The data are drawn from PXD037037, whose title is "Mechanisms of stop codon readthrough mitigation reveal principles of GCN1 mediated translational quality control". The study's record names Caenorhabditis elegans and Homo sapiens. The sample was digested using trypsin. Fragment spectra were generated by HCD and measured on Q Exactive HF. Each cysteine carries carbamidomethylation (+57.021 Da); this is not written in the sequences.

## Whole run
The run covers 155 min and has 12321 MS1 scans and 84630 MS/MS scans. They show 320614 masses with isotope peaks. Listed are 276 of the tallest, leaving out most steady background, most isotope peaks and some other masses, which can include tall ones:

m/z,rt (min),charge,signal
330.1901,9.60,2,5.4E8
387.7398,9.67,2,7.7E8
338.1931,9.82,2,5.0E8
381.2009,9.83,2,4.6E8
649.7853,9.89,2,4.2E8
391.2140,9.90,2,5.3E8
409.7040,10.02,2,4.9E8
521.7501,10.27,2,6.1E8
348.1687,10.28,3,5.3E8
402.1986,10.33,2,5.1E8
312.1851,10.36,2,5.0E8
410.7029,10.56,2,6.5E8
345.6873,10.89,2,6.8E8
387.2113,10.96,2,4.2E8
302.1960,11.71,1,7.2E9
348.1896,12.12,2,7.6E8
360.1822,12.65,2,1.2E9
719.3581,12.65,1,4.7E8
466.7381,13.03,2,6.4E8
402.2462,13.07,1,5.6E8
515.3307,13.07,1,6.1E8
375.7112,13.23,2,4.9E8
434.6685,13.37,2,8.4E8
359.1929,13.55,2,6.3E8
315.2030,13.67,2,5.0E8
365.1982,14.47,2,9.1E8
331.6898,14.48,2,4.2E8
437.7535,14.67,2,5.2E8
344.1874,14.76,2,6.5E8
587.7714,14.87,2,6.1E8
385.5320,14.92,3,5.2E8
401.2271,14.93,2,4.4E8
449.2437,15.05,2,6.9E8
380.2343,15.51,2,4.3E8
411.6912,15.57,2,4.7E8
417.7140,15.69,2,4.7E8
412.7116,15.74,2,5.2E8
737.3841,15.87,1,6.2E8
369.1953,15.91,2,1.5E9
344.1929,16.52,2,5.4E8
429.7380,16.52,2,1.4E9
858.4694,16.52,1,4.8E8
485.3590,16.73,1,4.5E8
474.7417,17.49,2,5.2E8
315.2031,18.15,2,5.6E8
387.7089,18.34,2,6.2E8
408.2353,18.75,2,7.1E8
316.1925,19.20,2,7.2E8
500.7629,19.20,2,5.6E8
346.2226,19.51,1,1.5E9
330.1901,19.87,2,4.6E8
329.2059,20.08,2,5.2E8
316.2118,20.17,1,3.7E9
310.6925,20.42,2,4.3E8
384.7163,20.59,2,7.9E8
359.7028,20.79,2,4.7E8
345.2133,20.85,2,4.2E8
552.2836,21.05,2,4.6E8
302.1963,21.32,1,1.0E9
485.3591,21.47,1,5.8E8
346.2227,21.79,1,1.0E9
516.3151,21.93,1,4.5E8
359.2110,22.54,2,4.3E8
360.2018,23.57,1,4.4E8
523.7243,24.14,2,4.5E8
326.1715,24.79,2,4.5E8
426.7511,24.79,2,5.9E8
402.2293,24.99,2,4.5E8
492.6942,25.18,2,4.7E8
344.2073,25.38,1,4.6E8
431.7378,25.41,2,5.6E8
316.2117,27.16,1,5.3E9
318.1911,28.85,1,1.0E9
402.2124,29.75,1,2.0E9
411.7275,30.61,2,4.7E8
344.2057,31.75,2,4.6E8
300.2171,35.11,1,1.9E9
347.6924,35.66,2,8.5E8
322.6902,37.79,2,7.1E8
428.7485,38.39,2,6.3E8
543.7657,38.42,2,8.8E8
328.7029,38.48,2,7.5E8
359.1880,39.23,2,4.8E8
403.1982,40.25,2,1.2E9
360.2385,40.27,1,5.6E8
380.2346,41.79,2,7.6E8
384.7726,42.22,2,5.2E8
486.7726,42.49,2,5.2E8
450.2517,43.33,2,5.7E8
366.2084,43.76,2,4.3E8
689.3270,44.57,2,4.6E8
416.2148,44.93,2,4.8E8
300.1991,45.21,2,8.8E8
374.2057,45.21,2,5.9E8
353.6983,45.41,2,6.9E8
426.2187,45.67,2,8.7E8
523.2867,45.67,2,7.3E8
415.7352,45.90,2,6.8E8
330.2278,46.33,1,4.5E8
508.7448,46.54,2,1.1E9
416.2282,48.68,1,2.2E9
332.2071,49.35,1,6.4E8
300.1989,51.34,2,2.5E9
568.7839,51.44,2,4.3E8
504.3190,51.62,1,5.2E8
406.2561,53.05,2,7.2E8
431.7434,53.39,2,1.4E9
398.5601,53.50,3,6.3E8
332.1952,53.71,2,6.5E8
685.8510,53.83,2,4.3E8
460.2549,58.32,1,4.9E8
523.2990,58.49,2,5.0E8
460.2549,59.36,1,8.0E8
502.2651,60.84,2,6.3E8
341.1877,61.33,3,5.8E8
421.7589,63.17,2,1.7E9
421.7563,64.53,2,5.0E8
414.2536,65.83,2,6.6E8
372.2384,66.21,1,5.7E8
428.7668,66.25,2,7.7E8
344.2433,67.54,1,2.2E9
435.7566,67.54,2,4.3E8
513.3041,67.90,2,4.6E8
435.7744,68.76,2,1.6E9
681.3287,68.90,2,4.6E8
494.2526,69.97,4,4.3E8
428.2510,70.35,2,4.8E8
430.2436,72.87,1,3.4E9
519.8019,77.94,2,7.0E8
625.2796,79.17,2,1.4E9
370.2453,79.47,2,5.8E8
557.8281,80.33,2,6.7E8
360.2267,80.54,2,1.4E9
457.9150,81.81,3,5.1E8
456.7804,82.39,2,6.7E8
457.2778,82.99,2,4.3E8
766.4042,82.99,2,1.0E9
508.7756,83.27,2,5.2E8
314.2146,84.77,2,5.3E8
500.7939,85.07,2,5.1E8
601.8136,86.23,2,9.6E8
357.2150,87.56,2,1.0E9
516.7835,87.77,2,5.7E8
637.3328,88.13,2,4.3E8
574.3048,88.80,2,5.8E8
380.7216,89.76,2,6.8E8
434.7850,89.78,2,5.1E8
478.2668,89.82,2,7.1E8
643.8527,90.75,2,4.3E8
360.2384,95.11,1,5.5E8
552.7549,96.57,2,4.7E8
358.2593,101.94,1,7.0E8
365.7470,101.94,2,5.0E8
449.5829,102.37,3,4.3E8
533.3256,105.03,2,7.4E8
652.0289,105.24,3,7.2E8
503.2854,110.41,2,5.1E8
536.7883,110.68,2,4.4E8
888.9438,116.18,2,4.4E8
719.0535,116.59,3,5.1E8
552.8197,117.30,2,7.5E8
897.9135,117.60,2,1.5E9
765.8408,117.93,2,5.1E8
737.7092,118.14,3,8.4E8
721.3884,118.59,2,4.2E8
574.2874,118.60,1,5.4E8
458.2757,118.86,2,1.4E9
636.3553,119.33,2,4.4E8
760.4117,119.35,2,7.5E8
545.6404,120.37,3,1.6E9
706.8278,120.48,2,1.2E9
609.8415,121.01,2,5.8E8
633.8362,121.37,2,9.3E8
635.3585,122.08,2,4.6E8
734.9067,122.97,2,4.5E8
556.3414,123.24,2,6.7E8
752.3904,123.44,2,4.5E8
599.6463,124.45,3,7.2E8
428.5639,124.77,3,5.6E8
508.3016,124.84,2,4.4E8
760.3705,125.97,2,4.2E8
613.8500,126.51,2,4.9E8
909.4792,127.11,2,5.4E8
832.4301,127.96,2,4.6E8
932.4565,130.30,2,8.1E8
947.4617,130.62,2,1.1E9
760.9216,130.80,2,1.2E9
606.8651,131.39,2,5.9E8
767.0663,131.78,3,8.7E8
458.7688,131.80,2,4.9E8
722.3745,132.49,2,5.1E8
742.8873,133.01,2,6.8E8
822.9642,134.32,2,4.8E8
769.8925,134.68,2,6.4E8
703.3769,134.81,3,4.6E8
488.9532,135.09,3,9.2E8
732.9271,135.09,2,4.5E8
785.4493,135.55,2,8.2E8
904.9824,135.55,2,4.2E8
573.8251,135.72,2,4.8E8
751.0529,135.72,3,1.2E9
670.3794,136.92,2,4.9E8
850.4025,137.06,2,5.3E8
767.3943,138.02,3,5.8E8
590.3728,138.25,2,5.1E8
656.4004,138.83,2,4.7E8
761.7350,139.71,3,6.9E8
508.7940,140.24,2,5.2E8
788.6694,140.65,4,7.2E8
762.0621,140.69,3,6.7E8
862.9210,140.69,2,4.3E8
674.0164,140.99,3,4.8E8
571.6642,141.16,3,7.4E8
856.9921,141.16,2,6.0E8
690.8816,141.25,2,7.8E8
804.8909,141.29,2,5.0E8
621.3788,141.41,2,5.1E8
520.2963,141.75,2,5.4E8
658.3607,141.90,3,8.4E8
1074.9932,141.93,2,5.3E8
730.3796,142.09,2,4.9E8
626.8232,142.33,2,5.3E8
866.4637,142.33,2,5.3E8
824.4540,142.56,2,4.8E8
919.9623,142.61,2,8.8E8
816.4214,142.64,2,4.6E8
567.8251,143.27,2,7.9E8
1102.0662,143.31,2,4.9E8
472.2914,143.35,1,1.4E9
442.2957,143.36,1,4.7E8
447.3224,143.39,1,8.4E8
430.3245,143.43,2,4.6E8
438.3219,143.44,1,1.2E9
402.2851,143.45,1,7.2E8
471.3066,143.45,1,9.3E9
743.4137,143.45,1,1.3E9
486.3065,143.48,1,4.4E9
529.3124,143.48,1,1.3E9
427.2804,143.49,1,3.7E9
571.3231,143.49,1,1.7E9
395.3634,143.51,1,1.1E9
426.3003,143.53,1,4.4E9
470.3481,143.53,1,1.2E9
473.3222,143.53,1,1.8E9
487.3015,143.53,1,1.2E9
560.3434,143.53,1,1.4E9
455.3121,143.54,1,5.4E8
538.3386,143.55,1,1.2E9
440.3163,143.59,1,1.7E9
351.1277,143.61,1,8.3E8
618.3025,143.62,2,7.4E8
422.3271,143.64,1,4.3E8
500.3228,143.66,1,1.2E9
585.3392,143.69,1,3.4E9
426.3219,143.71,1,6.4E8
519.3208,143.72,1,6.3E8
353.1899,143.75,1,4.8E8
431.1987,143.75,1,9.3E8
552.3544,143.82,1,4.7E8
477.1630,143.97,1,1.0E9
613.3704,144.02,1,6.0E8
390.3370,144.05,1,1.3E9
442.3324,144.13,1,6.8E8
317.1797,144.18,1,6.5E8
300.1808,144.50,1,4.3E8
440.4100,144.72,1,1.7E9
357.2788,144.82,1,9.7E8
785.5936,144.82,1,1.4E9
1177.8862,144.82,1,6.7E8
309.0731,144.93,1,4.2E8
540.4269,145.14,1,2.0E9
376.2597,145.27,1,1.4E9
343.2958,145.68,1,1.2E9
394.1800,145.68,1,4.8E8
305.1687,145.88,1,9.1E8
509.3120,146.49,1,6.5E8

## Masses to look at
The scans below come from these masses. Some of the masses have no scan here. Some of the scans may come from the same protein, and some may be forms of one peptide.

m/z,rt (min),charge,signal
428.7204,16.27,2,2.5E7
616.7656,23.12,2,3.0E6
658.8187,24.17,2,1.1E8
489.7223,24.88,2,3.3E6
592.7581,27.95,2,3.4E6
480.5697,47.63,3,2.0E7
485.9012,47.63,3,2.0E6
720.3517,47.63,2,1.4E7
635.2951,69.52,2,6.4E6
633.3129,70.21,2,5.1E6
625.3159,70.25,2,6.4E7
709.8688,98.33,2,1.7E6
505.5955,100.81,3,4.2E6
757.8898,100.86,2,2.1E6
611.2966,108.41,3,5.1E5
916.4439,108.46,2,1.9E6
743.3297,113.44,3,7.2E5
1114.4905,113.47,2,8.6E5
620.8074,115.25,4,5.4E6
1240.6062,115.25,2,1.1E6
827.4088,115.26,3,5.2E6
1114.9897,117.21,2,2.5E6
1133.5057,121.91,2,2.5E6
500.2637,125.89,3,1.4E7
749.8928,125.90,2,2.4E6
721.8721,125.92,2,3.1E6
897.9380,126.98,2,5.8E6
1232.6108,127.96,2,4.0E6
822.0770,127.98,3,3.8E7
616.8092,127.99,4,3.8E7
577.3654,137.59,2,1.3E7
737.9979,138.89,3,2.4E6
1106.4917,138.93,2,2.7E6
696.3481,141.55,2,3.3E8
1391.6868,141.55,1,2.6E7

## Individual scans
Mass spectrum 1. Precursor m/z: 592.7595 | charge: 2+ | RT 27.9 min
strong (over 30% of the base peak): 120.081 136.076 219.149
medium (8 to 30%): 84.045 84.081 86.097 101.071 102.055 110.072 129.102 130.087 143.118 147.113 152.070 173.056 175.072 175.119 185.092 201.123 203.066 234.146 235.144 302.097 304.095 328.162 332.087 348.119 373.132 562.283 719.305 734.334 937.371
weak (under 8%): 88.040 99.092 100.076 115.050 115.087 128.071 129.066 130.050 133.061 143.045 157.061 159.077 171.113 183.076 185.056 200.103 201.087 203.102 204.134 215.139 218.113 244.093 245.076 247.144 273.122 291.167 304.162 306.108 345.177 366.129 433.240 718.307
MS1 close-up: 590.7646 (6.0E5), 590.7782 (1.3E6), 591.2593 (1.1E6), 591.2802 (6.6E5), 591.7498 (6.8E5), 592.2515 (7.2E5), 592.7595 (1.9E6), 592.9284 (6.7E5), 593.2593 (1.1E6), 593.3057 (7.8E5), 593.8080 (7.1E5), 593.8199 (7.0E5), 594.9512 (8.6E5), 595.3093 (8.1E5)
Rank 1: FVTGDEEDGSK isolated at M+1 - 55%
What each peak is: imm F = 120.08; a2+ = 219.15; y1+ = 147.11; y1-H2O+ = 129.10; imm K-NH3 = 84.08; y2+ = 234.15; y1-NH3+ = 130.09; imm E = 102.06; y9+ = 937.37; imm E-H2O = 84.05; imm D = 88.04; b2+ = 247.14; y3+ = 291.17

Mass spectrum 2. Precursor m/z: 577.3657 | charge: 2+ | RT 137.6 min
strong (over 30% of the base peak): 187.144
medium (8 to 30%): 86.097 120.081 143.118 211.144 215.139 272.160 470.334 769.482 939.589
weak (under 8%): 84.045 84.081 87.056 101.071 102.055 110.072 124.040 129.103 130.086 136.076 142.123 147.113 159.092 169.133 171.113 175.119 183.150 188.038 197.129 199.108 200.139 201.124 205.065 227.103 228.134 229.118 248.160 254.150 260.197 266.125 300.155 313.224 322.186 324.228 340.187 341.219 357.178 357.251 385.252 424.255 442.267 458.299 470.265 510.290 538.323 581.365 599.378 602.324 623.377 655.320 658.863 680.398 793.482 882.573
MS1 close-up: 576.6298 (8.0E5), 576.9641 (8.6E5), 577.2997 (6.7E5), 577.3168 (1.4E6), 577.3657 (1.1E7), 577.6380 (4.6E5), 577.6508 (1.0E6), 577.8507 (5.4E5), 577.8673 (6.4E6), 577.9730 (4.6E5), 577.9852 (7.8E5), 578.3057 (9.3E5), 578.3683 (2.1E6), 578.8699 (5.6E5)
Rank 1: TIGLGLEPIIK - 99%
What each peak is: a2+ = 187.14; y4+ = 470.33; imm L/I = 86.10; b2+ = 215.14; y9+ = 939.59; b3+ = 272.16; y7+ = 769.48; int. PI = 211.14; int. IG-CO = 143.12; y2+ = 260.20; int. PI-CO = 183.15; int. IG = 171.11; y1+ = 147.11; int. PII = 324.23; y1-H2O+ = 129.10; int. EP = 227.10; int. GLG = 228.13; y5+ = 599.38; y5-H2O+ = 581.37; y1-NH3+ = 130.09; imm E = 102.06; imm K-NH3 = 84.08; int. LEP = 340.19; imm E-H2O = 84.05; b5+ = 442.27; int. EP-CO = 199.11; int. GLE = 300.16; int. IGLG = 341.22; b3-H2O+ = 254.15; y8+ = 882.57; b2-H2O+ = 197.13; b5-H2O+ = 424.26

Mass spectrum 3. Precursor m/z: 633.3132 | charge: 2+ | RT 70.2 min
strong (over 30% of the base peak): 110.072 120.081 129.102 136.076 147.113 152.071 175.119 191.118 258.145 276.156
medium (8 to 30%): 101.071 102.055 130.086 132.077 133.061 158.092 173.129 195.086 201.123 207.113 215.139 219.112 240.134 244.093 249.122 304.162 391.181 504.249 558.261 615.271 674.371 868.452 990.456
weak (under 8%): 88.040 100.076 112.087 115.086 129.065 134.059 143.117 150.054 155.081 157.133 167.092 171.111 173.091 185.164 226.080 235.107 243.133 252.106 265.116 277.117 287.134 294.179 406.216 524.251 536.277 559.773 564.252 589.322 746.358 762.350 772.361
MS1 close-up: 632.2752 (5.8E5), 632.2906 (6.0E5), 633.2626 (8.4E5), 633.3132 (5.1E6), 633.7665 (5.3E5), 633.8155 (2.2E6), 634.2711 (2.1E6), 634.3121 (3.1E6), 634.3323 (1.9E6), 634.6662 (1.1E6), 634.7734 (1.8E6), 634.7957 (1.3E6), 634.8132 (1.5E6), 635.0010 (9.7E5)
Rank 1: unknown

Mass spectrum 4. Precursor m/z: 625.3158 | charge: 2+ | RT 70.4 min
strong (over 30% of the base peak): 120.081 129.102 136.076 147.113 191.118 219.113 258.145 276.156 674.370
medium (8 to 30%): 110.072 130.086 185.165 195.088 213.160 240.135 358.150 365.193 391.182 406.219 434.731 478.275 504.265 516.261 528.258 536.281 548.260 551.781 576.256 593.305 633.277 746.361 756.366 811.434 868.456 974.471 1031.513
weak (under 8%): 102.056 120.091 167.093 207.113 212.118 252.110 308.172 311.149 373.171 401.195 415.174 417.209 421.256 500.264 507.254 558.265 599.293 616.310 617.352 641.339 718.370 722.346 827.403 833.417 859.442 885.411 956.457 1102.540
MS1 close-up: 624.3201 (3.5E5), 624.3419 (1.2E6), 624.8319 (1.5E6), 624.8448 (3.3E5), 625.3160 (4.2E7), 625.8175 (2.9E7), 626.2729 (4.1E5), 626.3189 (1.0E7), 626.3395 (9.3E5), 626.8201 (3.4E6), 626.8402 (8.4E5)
Rank 1: FAYGHGLIDEK - 99%
What each peak is: imm F = 120.08; y2-H2O+ = 258.15; imm Y = 136.08; a2+ = 191.12; y2+ = 276.16; y1-H2O+ = 129.10; y1+ = 147.11; b2+ = 219.11; y6+ = 674.37; y1-NH3+ = 130.09; imm H = 110.07; y8+ = 868.46; y9++ = 516.26; y7++ = 406.22; int. GH = 195.09; y3+ = 391.18; y10++ = 551.78; y9+ = 1031.51; b9+ = 974.47; y7+ = 811.43; a5+ = 548.26; b6+ = 633.28; y8++ = 434.73; int. YGH = 358.15; b5+ = 576.26; b7+ = 746.36; y4+ = 504.27; int. GHGL = 365.19; a7+ = 718.37; imm E = 102.06; int. YGHG = 415.17; int. HGL = 308.17; int. GHG = 252.11; b9-H2O+ = 956.46; int. GH-CO = 167.09; y5+ = 617.35; int. HGLI = 421.26; y3-H2O+ = 373.17; y9-H2O++ = 507.25; b8+ = 859.44; p-H2O++ = 616.31

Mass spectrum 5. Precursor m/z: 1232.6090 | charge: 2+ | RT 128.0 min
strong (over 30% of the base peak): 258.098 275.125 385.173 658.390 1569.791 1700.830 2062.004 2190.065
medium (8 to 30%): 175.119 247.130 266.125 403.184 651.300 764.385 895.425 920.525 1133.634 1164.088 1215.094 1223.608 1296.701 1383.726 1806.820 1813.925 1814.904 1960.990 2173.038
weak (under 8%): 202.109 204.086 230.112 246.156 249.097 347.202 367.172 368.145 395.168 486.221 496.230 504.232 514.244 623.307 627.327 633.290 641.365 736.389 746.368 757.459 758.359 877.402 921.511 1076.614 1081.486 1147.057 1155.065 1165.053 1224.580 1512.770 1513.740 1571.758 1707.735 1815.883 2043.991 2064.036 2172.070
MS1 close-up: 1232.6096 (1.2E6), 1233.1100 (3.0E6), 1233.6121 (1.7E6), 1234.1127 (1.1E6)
Rank 1: HHQTFIMGESYGGVYVPTLTAR - 99%
What each peak is: b2+ = 275.13; y6+ = 658.39; b3-H2O+ = 385.17; y16+ = 1700.83; y15+ = 1569.79; y13+ = 1383.73; y17+ = 1813.93; b6+ = 764.39; y18+ = 1960.99; int. HQ = 266.13; b5+ = 651.30; y11+ = 1133.63; y21++ = 1164.09; a2+ = 247.13; b3+ = 403.18; p-H2O++ = 1223.61; y1+ = 175.12; y8+ = 920.53; y12+ = 1296.70; b7+ = 895.43; b16+ = 1806.82; y7+ = 757.46; b4+ = 504.23; y14+ = 1512.77; b4-H2O+ = 486.22; b5-H2O+ = 633.29; y20-H2O+ = 2172.07; y3+ = 347.20; b9+ = 1081.49; y6-NH3+ = 641.37; a6+ = 736.39; y10+ = 1076.61; a5+ = 623.31; y21-H2O++ = 1155.07; int. HQTF = 514.24; int. HQT = 367.17; y2+ = 246.16; int. QT = 230.11; b6-H2O+ = 746.37

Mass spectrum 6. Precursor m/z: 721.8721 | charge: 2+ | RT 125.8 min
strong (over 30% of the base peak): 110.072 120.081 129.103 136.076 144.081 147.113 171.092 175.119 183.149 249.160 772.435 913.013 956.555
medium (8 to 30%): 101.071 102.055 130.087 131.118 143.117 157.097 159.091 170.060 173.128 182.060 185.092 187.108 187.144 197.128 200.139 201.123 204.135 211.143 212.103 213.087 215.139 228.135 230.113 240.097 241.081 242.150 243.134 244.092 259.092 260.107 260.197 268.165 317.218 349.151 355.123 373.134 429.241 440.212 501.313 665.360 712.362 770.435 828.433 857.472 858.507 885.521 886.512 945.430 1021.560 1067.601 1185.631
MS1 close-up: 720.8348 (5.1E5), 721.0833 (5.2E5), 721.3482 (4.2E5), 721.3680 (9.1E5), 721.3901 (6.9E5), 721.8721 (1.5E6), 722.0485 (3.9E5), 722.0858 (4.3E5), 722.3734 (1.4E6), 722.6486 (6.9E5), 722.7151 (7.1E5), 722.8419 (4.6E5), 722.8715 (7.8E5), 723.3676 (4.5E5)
Rank 1: QEYYNIIETIR isolated at M+1 - 40%
What each peak is: imm Y = 136.08; y1+ = 175.12; b2-NH3+ = 241.08; y7+ = 858.51; imm E = 102.06; b2-H2O+ = 240.10; a1+ = 101.07; a2+ = 230.11; p-H2O++ = 712.36; y8+ = 1021.56

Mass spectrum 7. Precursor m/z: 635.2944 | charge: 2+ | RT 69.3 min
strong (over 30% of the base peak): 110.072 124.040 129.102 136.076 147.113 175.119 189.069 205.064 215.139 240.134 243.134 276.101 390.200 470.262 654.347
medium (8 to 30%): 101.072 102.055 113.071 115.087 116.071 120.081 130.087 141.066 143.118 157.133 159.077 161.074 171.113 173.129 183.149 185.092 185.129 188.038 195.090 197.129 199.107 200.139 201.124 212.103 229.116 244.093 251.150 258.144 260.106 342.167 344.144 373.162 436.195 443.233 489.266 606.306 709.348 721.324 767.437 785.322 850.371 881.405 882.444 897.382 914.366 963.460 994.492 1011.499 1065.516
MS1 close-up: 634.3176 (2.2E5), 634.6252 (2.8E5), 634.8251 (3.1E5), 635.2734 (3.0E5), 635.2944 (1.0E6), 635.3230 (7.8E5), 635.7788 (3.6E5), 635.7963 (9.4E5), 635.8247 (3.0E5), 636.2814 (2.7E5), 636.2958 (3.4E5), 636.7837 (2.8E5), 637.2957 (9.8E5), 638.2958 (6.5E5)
Rank 1: GM(+15.99)ALGN(+0.98)GYVNEK - 98%
What each peak is: b2+ = 205.06; y1-H2O+ = 129.10; b3+ = 276.10; y1+ = 147.11; imm Y = 136.08; y3+ = 390.20; y8+ = 881.41; imm E = 102.06; y1-NH3+ = 130.09; y2-H2O+ = 258.14; b2-CH4SO+ = 141.07; y6+ = 709.35; y4+ = 489.27; y9+ = 994.49; b3-CH4SO+ = 212.10; y10+ = 1065.52

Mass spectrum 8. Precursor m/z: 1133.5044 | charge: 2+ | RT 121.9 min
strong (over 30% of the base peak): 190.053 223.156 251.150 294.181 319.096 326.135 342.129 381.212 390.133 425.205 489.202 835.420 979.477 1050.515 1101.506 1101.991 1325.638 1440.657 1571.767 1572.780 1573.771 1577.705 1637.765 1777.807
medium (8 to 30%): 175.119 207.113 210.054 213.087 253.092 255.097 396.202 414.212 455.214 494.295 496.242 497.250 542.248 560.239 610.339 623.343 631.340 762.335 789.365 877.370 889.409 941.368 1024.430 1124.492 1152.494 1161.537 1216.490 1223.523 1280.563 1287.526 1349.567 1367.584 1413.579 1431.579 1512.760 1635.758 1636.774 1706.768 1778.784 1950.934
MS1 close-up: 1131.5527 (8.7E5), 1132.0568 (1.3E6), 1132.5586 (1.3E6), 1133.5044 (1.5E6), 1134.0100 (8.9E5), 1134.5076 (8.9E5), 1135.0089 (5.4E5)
Rank 1: (+42.01)-M(+15.99)EAVAEHDFQAGSPDELSFK - 99%
What each peak is: b3+ = 390.13; y3+ = 381.21; p-CH4SO++ = 1101.51; b2+ = 319.10; y7+ = 835.42; y2+ = 294.18; b1+ = 190.05; y10+ = 1050.52; b3-CH4SO+ = 326.14; b4+ = 489.20; y13+ = 1440.66; y14+ = 1577.71; y9+ = 979.48; b4-CH4SO+ = 425.21; y12+ = 1325.64; y16+ = 1777.81; int. PDE = 342.13; y4+ = 494.30; b8-CH4SO+ = 877.37; y5+ = 623.34; b13+ = 1431.58; b2-CH4SO+ = 255.10; y14++ = 789.37; b5+ = 560.24; b10-CH4SO+ = 1152.49; b8+ = 941.37; b13-CH4SO+ = 1367.58; b11+ = 1287.53; b13-H2O+ = 1413.58; b5-CH4SO+ = 496.24; int. PD = 213.09; y16++ = 889.41; int. PDEL = 455.21; y11-NH3+ = 1161.54; b10+ = 1216.49; int. HD = 253.09; p-H2O++ = 1124.49; y15+ = 1706.77; int. PDELS = 542.25; b12-CH4SO+ = 1280.56

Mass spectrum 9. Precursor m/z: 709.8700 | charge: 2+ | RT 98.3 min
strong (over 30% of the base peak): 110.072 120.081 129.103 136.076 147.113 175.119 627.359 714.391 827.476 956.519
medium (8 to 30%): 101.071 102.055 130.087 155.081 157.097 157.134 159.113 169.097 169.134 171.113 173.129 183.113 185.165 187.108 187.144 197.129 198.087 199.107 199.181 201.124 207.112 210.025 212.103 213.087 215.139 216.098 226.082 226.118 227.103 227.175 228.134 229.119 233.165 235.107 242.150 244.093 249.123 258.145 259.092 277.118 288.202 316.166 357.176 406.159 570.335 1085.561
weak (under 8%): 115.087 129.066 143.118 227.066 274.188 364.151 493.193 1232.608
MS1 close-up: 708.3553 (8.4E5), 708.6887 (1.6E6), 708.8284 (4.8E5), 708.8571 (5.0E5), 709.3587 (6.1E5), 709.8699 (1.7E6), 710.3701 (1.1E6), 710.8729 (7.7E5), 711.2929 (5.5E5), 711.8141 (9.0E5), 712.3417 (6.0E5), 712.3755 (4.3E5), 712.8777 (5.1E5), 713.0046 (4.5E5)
Rank 1: VSFEELSGPQAVR - 99%
What each peak is: imm F = 120.08; y7+ = 714.39; y1+ = 175.12; y8+ = 827.48; y6+ = 627.36; y9+ = 956.52; imm Q = 101.07; a2+ = 159.11; b2+ = 187.11; y10+ = 1085.56; imm E = 102.06; int. FEE = 406.16; y5+ = 570.34; b3-H2O+ = 316.17; int. LSG = 258.15; b2-H2O+ = 169.10; int. SFE = 364.15; int. SFEE = 493.19; y2+ = 274.19

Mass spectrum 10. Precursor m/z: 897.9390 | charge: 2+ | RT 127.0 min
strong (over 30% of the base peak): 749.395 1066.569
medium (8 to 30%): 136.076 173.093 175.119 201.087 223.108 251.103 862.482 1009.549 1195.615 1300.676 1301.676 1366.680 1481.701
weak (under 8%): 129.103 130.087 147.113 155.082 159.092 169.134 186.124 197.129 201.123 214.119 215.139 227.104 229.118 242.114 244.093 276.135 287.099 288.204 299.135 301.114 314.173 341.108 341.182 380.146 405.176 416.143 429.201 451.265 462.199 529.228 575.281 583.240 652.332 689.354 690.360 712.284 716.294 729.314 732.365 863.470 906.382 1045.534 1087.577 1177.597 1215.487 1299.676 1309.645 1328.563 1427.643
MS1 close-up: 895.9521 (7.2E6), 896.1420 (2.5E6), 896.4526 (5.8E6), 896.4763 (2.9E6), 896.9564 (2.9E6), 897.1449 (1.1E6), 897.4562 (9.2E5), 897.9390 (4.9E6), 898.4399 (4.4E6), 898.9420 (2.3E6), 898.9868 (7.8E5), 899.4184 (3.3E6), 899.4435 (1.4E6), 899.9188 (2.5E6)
Rank 1: AELDGNEGFIPSNYIR - 99%
What each peak is: y6+ = 749.40; y9+ = 1066.57; b2+ = 201.09; y7+ = 862.48; y1+ = 175.12; y10+ = 1195.62; a2+ = 173.09; y8+ = 1009.55; y12+ = 1366.68; y13+ = 1481.70; imm Y = 136.08; y6-NH3+ = 732.37; int. LD = 229.12; y11+ = 1309.65; b7+ = 729.31; int. LD-CO = 201.12; b6-NH3+ = 583.24; int. PSNY = 462.20; b4+ = 429.20; int. NE = 244.09; int. GNE = 301.11; int. PSNYI = 575.28; y2+ = 288.20; int. DGN = 287.10; int. DGNE = 416.14; b3+ = 314.17; b7-NH3+ = 712.28; y3+ = 451.27; y10-H2O+ = 1177.60; int. PSN = 299.14

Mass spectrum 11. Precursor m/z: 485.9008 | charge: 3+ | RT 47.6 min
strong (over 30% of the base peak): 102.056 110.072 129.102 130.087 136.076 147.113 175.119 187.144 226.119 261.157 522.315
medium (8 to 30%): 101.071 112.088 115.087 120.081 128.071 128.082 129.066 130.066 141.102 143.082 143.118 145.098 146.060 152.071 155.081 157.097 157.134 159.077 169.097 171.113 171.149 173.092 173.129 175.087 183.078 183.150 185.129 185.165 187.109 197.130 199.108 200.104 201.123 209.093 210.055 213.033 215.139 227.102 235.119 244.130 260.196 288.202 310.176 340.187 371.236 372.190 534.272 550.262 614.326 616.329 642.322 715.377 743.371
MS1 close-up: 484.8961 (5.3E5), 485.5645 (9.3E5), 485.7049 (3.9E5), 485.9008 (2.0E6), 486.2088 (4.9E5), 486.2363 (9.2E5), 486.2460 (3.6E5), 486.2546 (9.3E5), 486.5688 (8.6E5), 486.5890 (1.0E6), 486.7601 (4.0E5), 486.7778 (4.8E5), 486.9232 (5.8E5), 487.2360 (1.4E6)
Rank 1: TLRENEYSW(+15.99)NK - 70%
What each peak is: imm Y = 136.08; y1-H2O+ = 129.10; y1+ = 147.11; a2+ = 187.14; imm E = 102.06; y1-NH3+ = 130.09; y2+ = 261.16; b6+ = 743.37; b5+ = 614.33; y2-NH3+ = 244.13; a6+ = 715.38; y4+ = 550.26; b2+ = 215.14; b2-H2O+ = 197.13; b3+ = 371.24; imm R-NH3 = 112.09; b6++ = 372.19

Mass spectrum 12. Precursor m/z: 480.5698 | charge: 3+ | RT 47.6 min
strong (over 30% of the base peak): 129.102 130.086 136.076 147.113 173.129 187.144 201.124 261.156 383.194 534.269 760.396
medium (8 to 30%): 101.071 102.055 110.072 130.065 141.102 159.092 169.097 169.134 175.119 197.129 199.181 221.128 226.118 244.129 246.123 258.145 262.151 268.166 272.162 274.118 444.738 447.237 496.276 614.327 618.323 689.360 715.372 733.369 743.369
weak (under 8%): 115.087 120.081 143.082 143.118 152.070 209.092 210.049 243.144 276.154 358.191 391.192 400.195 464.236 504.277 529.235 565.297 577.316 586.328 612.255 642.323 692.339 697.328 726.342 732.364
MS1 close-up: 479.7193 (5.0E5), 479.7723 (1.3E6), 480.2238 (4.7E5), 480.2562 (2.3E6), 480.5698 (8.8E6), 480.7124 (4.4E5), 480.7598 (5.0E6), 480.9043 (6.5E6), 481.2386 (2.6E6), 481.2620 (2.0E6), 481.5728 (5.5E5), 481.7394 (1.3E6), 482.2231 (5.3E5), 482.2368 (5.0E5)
Rank 1: TLRENEYSWNK - 99%
What each peak is: imm Y = 136.08; y1-H2O+ = 129.10; y1+ = 147.11; a2+ = 187.14; y2+ = 261.16; y1-NH3+ = 130.09; y4+ = 534.27; imm E = 102.06; imm W = 159.09; b6+ = 743.37; b5+ = 614.33; a6+ = 715.37; y2-NH3+ = 244.13; b2-H2O+ = 197.13; y3+ = 447.24; y5+ = 697.33; int. RENE = 529.24; a5+ = 586.33; y2-H2O+ = 243.14; int. REN = 400.20; b6-NH3+ = 726.34

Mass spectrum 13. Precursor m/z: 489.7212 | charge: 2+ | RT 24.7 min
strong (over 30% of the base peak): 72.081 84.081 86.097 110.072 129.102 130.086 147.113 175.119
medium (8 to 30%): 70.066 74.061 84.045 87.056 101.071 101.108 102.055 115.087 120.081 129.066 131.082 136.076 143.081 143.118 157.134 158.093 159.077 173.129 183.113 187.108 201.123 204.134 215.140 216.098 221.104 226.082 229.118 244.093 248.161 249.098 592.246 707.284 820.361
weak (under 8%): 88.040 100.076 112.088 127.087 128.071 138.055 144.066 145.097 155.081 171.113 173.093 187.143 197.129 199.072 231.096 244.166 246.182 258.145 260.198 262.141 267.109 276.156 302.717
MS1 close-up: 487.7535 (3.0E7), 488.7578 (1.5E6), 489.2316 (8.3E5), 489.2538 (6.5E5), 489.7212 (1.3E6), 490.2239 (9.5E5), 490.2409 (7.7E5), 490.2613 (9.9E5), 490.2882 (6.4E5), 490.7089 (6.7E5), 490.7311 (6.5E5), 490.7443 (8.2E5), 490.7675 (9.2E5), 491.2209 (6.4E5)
Rank 1: SALDCAGER - 65%
What each peak is: imm L/I = 86.10; y1+ = 175.12; a2+ = 131.08; imm E = 102.06; b2+ = 159.08; y6+ = 707.28; y5+ = 592.25; imm E-H2O = 84.05; y7+ = 820.36; y1-NH3+ = 158.09; imm D = 88.04; a3+ = 244.17; imm R-NH3 = 112.09

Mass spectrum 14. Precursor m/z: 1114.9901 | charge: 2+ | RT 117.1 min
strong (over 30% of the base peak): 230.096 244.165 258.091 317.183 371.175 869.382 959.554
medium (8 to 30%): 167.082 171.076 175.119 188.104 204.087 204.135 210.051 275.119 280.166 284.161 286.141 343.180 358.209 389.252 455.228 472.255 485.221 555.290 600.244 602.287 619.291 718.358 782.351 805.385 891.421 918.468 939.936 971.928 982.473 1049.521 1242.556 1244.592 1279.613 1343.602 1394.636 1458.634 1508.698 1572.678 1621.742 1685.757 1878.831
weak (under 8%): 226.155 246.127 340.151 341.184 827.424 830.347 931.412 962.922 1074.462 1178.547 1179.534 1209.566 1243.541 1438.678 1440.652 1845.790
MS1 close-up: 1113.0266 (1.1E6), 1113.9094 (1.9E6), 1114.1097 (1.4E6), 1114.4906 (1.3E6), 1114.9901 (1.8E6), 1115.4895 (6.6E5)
Rank 1: ADVPCLNDTEMLSYM(+15.99)NNPK isolated at M+1 - 99%
What each peak is: y2+ = 244.17; int. PCL = 371.18; y7+ = 869.38; int. PCLND = 600.24; y13+ = 1572.68; y8+ = 982.47; y9-CH4SO+ = 1049.52; y7-CH4SO+ = 805.39; y5+ = 619.29; y6+ = 782.35; int. PCLN = 485.22; y10+ = 1242.56; y5-CH4SO+ = 555.29; y16++ = 971.93; y11+ = 1343.60; y11-CH4SO+ = 1279.61; y8-CH4SO+ = 918.47; y4+ = 472.26; y14+ = 1685.76; y12+ = 1458.63; y3+ = 358.21; b3+ = 286.14; y6-CH4SO+ = 718.36; y12-CH4SO+ = 1394.64; y4-NH3+ = 455.23; y15+ = 1845.79; y16-H2O++ = 962.92; y3-NH3+ = 341.18; y2-H2O+ = 226.16

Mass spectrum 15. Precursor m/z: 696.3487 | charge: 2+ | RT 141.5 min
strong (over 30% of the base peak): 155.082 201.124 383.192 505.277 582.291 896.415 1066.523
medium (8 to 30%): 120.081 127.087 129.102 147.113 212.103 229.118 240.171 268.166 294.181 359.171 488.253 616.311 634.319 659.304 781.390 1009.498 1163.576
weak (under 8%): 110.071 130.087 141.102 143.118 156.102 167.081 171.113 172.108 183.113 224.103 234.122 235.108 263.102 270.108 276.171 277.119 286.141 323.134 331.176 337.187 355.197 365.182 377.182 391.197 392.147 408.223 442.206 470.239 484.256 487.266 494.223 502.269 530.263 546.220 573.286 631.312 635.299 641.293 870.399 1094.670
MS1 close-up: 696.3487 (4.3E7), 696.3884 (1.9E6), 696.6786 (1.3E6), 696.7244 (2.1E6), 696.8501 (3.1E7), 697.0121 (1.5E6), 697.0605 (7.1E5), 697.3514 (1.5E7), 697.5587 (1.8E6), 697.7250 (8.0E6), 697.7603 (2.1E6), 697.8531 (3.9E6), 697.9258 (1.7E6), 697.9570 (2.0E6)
Rank 1: DLPGLDFEPNFK - 99%
What each peak is: y4+ = 505.28; int. PG = 155.08; a2+ = 201.12; b4+ = 383.19; y9+ = 1066.52; y10++ = 582.29; y7+ = 896.42; y6+ = 781.39; int. LPG = 268.17; y2+ = 294.18; imm F = 120.08; int. PN = 212.10; int. PNF = 359.17; y8+ = 1009.50; int. PGLDFE = 659.30; y4-NH3+ = 488.25; int. PG-CO = 127.09; y1+ = 147.11; y5-H2O+ = 616.31; y10+ = 1163.58; b2+ = 229.12; y1-H2O+ = 129.10; y5+ = 634.32; y1-NH3+ = 130.09; y3+ = 408.22; int. PGLDF = 530.26; b4-H2O+ = 365.18; y6++ = 391.20; int. DF = 263.10; y4-H2O+ = 487.27; int. GLD = 286.14; int. GL-CO = 143.12; int. GL = 171.11; int. FE = 277.12; y2-H2O+ = 276.17; int. DF-CO = 235.11; int. DFE = 392.15; y10-H2O++ = 573.29; a4+ = 355.20

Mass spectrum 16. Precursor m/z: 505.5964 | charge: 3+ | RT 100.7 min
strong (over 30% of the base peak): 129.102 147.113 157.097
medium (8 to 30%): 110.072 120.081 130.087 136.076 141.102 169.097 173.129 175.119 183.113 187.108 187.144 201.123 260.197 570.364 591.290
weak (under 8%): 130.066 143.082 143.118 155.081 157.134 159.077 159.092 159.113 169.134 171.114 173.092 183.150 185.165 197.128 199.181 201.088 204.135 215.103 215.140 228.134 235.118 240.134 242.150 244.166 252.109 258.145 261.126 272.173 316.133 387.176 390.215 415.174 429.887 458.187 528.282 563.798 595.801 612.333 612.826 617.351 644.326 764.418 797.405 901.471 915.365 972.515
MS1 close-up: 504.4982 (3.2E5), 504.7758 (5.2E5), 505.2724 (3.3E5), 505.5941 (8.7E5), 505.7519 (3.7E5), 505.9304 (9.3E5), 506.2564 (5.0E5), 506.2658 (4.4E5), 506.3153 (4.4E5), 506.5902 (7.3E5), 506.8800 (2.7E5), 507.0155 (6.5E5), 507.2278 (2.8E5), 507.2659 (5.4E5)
Rank 1: GVAPAM(+15.99)AHFDELLK - 99%
What each peak is: a2+ = 129.10; b2+ = 157.10; y1+ = 147.11; imm F = 120.08; imm H = 110.07; y1-NH3+ = 130.09; int. AP-CO = 141.10; int. AP = 169.10; y3++ = 187.14; y2+ = 260.20; y11+++ = 429.89; b3+ = 228.13; int. VA-CO = 143.12; y6+ = 764.42; y11++ = 644.33; y10-CH4SO++ = 563.80; int. VA = 171.11; y10++ = 595.80; int. APA = 240.13; int. PAM(+15.99) = 316.13; y5+ = 617.35; y7+ = 901.47; y8+ = 972.52

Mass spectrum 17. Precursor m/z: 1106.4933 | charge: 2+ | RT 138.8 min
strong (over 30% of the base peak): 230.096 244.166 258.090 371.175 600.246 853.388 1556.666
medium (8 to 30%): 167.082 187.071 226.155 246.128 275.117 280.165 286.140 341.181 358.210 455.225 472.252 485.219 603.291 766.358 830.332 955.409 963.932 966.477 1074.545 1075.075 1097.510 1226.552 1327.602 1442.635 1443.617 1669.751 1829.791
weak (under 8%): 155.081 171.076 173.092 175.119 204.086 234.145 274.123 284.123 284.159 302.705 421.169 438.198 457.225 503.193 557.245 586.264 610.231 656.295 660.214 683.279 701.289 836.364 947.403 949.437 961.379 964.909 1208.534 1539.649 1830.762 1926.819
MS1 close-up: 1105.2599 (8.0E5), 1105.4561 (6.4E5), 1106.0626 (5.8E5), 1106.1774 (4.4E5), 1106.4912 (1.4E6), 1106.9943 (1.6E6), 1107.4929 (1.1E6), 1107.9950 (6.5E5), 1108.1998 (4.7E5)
Rank 1: ADVPCLNDTEMLSYMNNPK - 99%
What each peak is: int. PC = 258.09; y2+ = 244.17; y7+ = 853.39; int. PC-CO = 230.10; int. PCL = 371.18; y13+ = 1556.67; int. PCLND = 600.25; y8+ = 966.48; y9+ = 1097.51; y4+ = 472.25; y5+ = 603.29; y11+ = 1327.60; y16++ = 963.93; y14+ = 1669.75; y6+ = 766.36; int. PCLN = 485.22; y12+ = 1442.64; y10+ = 1226.55; y3+ = 358.21; b2+ = 187.07; y16-NH3++ = 955.41; y4-NH3+ = 455.23; b3+ = 286.14; int. CL-CO = 246.13; y2-H2O+ = 226.16; y15+ = 1829.79; y3-NH3+ = 341.18; y16+ = 1926.82; y7-NH3+ = 836.36; y13-NH3+ = 1539.65; y5-NH3+ = 586.26; int. CL = 274.12; int. CLND = 503.19; int. PCLNDT = 701.29; y8-NH3+ = 949.44; y10-H2O+ = 1208.53

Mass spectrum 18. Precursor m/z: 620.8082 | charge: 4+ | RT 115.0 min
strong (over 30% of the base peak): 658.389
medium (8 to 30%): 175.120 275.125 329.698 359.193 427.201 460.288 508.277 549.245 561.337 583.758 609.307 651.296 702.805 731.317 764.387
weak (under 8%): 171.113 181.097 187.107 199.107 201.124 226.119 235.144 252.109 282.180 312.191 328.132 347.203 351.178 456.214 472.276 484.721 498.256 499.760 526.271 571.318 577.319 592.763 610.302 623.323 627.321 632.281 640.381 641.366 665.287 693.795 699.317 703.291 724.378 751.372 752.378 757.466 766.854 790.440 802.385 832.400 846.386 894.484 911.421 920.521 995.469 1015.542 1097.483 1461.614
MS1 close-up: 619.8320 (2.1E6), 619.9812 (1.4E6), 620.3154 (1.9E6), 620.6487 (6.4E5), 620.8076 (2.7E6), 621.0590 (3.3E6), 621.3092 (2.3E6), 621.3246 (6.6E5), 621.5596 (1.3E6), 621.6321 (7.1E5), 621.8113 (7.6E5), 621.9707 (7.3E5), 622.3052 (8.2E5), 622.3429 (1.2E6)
Relative to scan 5, this peptide measures about 16.00 Da heavier. Shared peaks include scan 5's b2+, b5+, b6+, y1+, y3+, y6+, y7+ and y8+. Moved by the same mass: that scan's b7+ to 911.42, b9+ to 1097.48.
Rank 1: HHQTFIM(+15.99)GESYGGVYVPTLTAR - 99%
What each peak is: y6+ = 658.39; y6++ = 329.70; b13++ = 731.32; y5+ = 561.34; b5+ = 651.30; y4+ = 460.29; y1+ = 175.12; b6+ = 764.39; b10-H2O++ = 583.76; b9++ = 549.25; b12++ = 702.81; b2+ = 275.13; b7++ = 456.21; b10++ = 592.76; b7+ = 911.42; y6-H2O+ = 640.38; y8+ = 920.52; y7+ = 757.47; b9+ = 1097.48; int. PT = 199.11; int. PT-CO = 171.11; b8++ = 484.72; b11-H2O++ = 665.29; int. PTL = 312.19; y6-NH3+ = 641.37; b12-H2O++ = 693.80; int. PT-H2O = 181.10; y3+ = 347.20; b13+ = 1461.61
Probable co-eluting peptide: NHVSIAELYETELPDK [z=3] - b2+ = 252.11; b3+ = 351.18; y3+ = 359.19; y4+ = 472.28; b7+ = 751.37

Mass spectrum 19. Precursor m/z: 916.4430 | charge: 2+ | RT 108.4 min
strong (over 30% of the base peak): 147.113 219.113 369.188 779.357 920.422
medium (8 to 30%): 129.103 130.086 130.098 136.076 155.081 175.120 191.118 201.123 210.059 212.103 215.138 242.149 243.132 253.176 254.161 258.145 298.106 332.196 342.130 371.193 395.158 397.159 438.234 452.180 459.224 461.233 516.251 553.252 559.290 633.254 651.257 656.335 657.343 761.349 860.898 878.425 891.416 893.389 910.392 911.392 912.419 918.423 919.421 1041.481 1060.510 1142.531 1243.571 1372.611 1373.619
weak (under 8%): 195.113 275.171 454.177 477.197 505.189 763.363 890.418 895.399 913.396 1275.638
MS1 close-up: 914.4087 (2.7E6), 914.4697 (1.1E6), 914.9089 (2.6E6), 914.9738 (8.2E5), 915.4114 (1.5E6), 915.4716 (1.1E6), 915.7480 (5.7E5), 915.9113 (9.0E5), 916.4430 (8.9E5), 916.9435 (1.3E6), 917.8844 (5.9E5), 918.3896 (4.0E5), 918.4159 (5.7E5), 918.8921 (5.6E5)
Rank 1: FALEQTTYVPEDYQK - 99%
What each peak is: y6+ = 779.36; b2+ = 219.11; y1+ = 147.11; imm Y = 136.08; y1-H2O+ = 129.10; y7+ = 878.43; y1-NH3+ = 130.09; y3+ = 438.23; a2+ = 191.12; y8+ = 1041.48; b3+ = 332.20; y9+ = 1142.53; y10+ = 1243.57; int. PEDYQ = 633.25; y4+ = 553.25; int. PED = 342.13; int. LEQ = 371.19; y6-H2O+ = 761.35; y2-NH3+ = 258.15; b4+ = 461.23; int. PEDY = 505.19; y2+ = 275.17

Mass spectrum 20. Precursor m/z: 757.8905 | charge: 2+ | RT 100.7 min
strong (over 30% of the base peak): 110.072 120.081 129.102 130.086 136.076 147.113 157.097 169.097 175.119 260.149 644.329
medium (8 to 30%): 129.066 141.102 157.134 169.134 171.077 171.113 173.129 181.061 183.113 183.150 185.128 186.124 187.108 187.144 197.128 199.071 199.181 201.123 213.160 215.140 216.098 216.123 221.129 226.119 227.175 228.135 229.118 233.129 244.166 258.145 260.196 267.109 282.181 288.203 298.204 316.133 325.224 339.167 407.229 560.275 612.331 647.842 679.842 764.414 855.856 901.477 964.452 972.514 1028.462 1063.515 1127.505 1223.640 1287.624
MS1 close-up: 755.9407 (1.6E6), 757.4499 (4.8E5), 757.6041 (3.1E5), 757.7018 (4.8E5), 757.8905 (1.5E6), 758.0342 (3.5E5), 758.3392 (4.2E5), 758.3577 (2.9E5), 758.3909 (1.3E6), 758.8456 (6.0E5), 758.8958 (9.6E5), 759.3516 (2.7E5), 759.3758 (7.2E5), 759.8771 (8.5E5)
The same neutral mass as scan 16, at another charge and at about the same time. The peaks in common include that scan's b2+, b3+, y1+, y2+, y6+, y7+, y8+ and y11++.
Rank 1: GVAPAM(+15.99)AHFDELLK - 99%
What each peak is: a2+ = 129.10; y1+ = 147.11; imm H = 110.07; b2+ = 157.10; y11++ = 644.33; y1-NH3+ = 130.09; imm F = 120.08; b3+ = 228.14; y2+ = 260.20; y11-CH4SO+ = 1223.64; int. PAM(+15.99) = 316.13; y7+ = 901.48; y6+ = 764.41; y9++ = 560.28; y8+ = 972.51; y12++ = 679.84; y12-CH4SO++ = 647.84; y11+ = 1287.62

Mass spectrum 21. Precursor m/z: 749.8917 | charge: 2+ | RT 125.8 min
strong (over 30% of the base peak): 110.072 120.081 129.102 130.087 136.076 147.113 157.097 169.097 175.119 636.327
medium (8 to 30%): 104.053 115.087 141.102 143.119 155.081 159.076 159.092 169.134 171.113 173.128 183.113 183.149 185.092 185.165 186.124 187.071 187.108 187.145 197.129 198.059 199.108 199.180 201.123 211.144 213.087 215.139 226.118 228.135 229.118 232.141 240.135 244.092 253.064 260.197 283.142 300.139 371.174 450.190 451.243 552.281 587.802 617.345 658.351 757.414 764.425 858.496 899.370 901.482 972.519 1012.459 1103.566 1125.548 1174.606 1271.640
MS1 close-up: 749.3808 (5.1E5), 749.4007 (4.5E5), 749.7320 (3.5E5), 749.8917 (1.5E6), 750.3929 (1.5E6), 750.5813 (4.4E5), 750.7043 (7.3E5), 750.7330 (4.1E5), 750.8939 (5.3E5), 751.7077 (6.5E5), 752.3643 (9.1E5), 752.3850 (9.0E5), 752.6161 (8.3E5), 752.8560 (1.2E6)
Against scan 20, the neutral mass is about 16.00 Da lighter. Recurring here: scan 20's b2+, b3+, y1+, y2+, y6+, y7+ and y8+. Moved by the same mass, divided by the ion's charge: that scan's y9++ to 552.28, y11+ to 1271.64, y11++ to 636.33.
Rank 1: GVAPAMAHFDELLK - 99%
What each peak is: a2+ = 129.10; b2+ = 157.10; y1+ = 147.11; imm F = 120.08; int. AP = 169.10; y11++ = 636.33; imm H = 110.07; y1-NH3+ = 130.09; int. AP-CO = 141.10; y2+ = 260.20; y7+ = 901.48; b3+ = 228.14; y8+ = 972.52; int. APA = 240.14; y11+ = 1271.64; y6+ = 764.43; y9+ = 1103.57; int. PAM = 300.14; int. VA-CO = 143.12; y9++ = 552.28; y10+ = 1174.61; int. APAM = 371.17; imm M = 104.05; y5+ = 617.35; y10++ = 587.80; int. VA = 171.11; y7++ = 451.24

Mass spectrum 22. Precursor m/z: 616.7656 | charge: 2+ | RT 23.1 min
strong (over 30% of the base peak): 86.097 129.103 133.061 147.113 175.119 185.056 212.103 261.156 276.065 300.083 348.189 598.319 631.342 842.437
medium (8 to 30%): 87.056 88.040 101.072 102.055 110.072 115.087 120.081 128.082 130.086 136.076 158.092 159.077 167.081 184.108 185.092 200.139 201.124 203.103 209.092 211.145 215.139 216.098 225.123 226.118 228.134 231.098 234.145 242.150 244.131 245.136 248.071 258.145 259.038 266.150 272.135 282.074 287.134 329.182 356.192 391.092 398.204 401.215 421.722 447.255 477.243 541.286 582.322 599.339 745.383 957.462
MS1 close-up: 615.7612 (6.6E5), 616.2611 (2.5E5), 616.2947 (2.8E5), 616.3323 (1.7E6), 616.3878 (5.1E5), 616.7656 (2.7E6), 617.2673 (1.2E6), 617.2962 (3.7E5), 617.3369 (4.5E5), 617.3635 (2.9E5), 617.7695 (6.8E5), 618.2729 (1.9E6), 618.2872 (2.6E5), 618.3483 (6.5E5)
Rank 1: DCDPNPSVNSK - 99%
What each peak is: y6+ = 631.34; y8+ = 842.44; y1-H2O+ = 129.10; y1+ = 147.11; b2+ = 276.07; y3+ = 348.19; b3+ = 391.09; a1+ = 88.04; y1-NH3+ = 130.09; a2+ = 248.07; imm N = 87.06; y9+ = 957.46; y2+ = 234.15; y8++ = 421.72; y7+ = 745.38; y4+ = 447.26; int. NPSV = 398.20

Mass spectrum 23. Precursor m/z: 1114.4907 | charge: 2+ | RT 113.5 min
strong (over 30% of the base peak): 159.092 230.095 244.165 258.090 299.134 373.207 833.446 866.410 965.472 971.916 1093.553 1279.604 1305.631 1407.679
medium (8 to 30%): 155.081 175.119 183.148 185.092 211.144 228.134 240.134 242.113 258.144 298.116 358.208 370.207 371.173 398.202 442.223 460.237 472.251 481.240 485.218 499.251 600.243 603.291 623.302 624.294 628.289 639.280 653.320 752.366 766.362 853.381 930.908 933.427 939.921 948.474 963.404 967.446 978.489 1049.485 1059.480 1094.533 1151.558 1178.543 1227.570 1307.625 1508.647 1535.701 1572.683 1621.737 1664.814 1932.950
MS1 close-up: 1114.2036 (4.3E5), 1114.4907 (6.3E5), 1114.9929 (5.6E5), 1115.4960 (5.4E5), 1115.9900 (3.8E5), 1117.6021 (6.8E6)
Relative to scan 17, the neutral mass is about 15.99 Da heavier. Shared peaks include that scan's y2+, y3+, y4+, y5+, y6+ and y7+. Moved by the same mass, divided by the ion's charge: that scan's y13+ to 1572.68, y16++ to 971.92.
Rank 1: ADVPCLNDTEM(+15.99)LSYMNNPK - 90%
What each peak is: y2+ = 244.17; y16++ = 971.92; y11-CH4SO+ = 1279.60; y7+ = 853.38; y16-CH4SO++ = 939.92; y13+ = 1572.68; y6+ = 766.36; a3+ = 258.14; y5+ = 603.29; y4+ = 472.25; y10-CH4SO+ = 1178.54; y3+ = 358.21; y16-NH3++ = 963.40

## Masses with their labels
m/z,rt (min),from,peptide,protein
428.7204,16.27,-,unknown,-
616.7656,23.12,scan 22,DCDPNPSVNSK,ctsa-1.1
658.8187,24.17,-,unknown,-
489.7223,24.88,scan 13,SALDCAGER (uncertain),"lem-4, if the peptide is right"
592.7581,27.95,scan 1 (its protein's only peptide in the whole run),FVTGDEEDGSK isolated at M+1 (uncertain),"clc-6, if the peptide is right (rests on one peptide)"
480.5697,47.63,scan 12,TLRENEYSWNK,ctsa-1.1
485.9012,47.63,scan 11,TLRENEYSW(+15.99)NK (uncertain),"ctsa-1.1, if the peptide is right"
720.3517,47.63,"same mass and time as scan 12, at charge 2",TLRENEYSWNK,ctsa-1.1
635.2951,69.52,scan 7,GM(+15.99)ALGN(+0.98)GYVNEK,ctsa-1.1
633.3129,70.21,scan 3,unknown,-
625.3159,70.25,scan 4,FAYGHGLIDEK,ctsa-1.1
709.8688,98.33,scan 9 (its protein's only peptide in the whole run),VSFEELSGPQAVR,mig-5 (rests on one peptide)
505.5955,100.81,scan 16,GVAPAM(+15.99)AHFDELLK,ctsa-1.1
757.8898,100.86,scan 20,GVAPAM(+15.99)AHFDELLK,ctsa-1.1
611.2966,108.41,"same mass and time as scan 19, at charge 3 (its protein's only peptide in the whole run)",FALEQTTYVPEDYQK,PH domain-containing protein (Q20329) (rests on one peptide)
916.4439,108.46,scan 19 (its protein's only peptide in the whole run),FALEQTTYVPEDYQK,PH domain-containing protein (Q20329) (rests on one peptide)
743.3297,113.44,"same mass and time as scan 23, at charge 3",ADVPCLNDTEM(+15.99)LSYMNNPK,ctsa-1.1
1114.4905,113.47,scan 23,ADVPCLNDTEM(+15.99)LSYMNNPK,ctsa-1.1
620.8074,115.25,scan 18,HHQTFIM(+15.99)GESYGGVYVPTLTAR,ctsa-1.1
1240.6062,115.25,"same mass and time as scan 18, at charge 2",HHQTFIM(+15.99)GESYGGVYVPTLTAR,ctsa-1.1
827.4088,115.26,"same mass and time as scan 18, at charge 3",HHQTFIM(+15.99)GESYGGVYVPTLTAR,ctsa-1.1
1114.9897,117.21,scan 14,ADVPCLNDTEMLSYM(+15.99)NNPK isolated at M+1,ctsa-1.1
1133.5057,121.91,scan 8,(+42.01)-M(+15.99)EAVAEHDFQAGSPDELSFK,sem-5
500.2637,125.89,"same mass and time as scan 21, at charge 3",GVAPAMAHFDELLK,ctsa-1.1
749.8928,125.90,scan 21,GVAPAMAHFDELLK,ctsa-1.1
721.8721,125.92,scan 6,QEYYNIIETIR isolated at M+1 (only a guess),"ehbp-1, if the peptide is right"
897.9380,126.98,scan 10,AELDGNEGFIPSNYIR,sem-5
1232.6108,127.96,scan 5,HHQTFIMGESYGGVYVPTLTAR,ctsa-1.1
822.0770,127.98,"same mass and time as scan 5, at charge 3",HHQTFIMGESYGGVYVPTLTAR,ctsa-1.1
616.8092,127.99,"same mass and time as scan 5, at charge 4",HHQTFIMGESYGGVYVPTLTAR,ctsa-1.1
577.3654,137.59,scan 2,TIGLGLEPIIK,T20D4.11-like domain-containing protein (O18089)
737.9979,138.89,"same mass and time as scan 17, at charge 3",ADVPCLNDTEMLSYMNNPK,ctsa-1.1
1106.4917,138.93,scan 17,ADVPCLNDTEMLSYMNNPK,ctsa-1.1
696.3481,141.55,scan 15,DLPGLDFEPNFK,ctsa-1.1
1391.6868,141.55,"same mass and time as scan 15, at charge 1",DLPGLDFEPNFK,ctsa-1.1

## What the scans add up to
- Scans 4, 5, 7, 12, 14, 15, 16, 17, 18, 20, 21, 22 and 23: 8 peptides of Serine carboxypeptidase ctsa-1.1 (ctsa-1.1, P52717). These scans cover residues 21-32, 93-103, 153-174, 188-199, 208-218, 268-278, 286-299 and 322-340 of its 469 residues. Scan 11 may belong here too.
- Scans 8 and 10: 2 peptides of Sex muscle abnormal protein 5 (sem-5, P29355). These scans cover residues 1-20 and 39-54 of its 228 residues.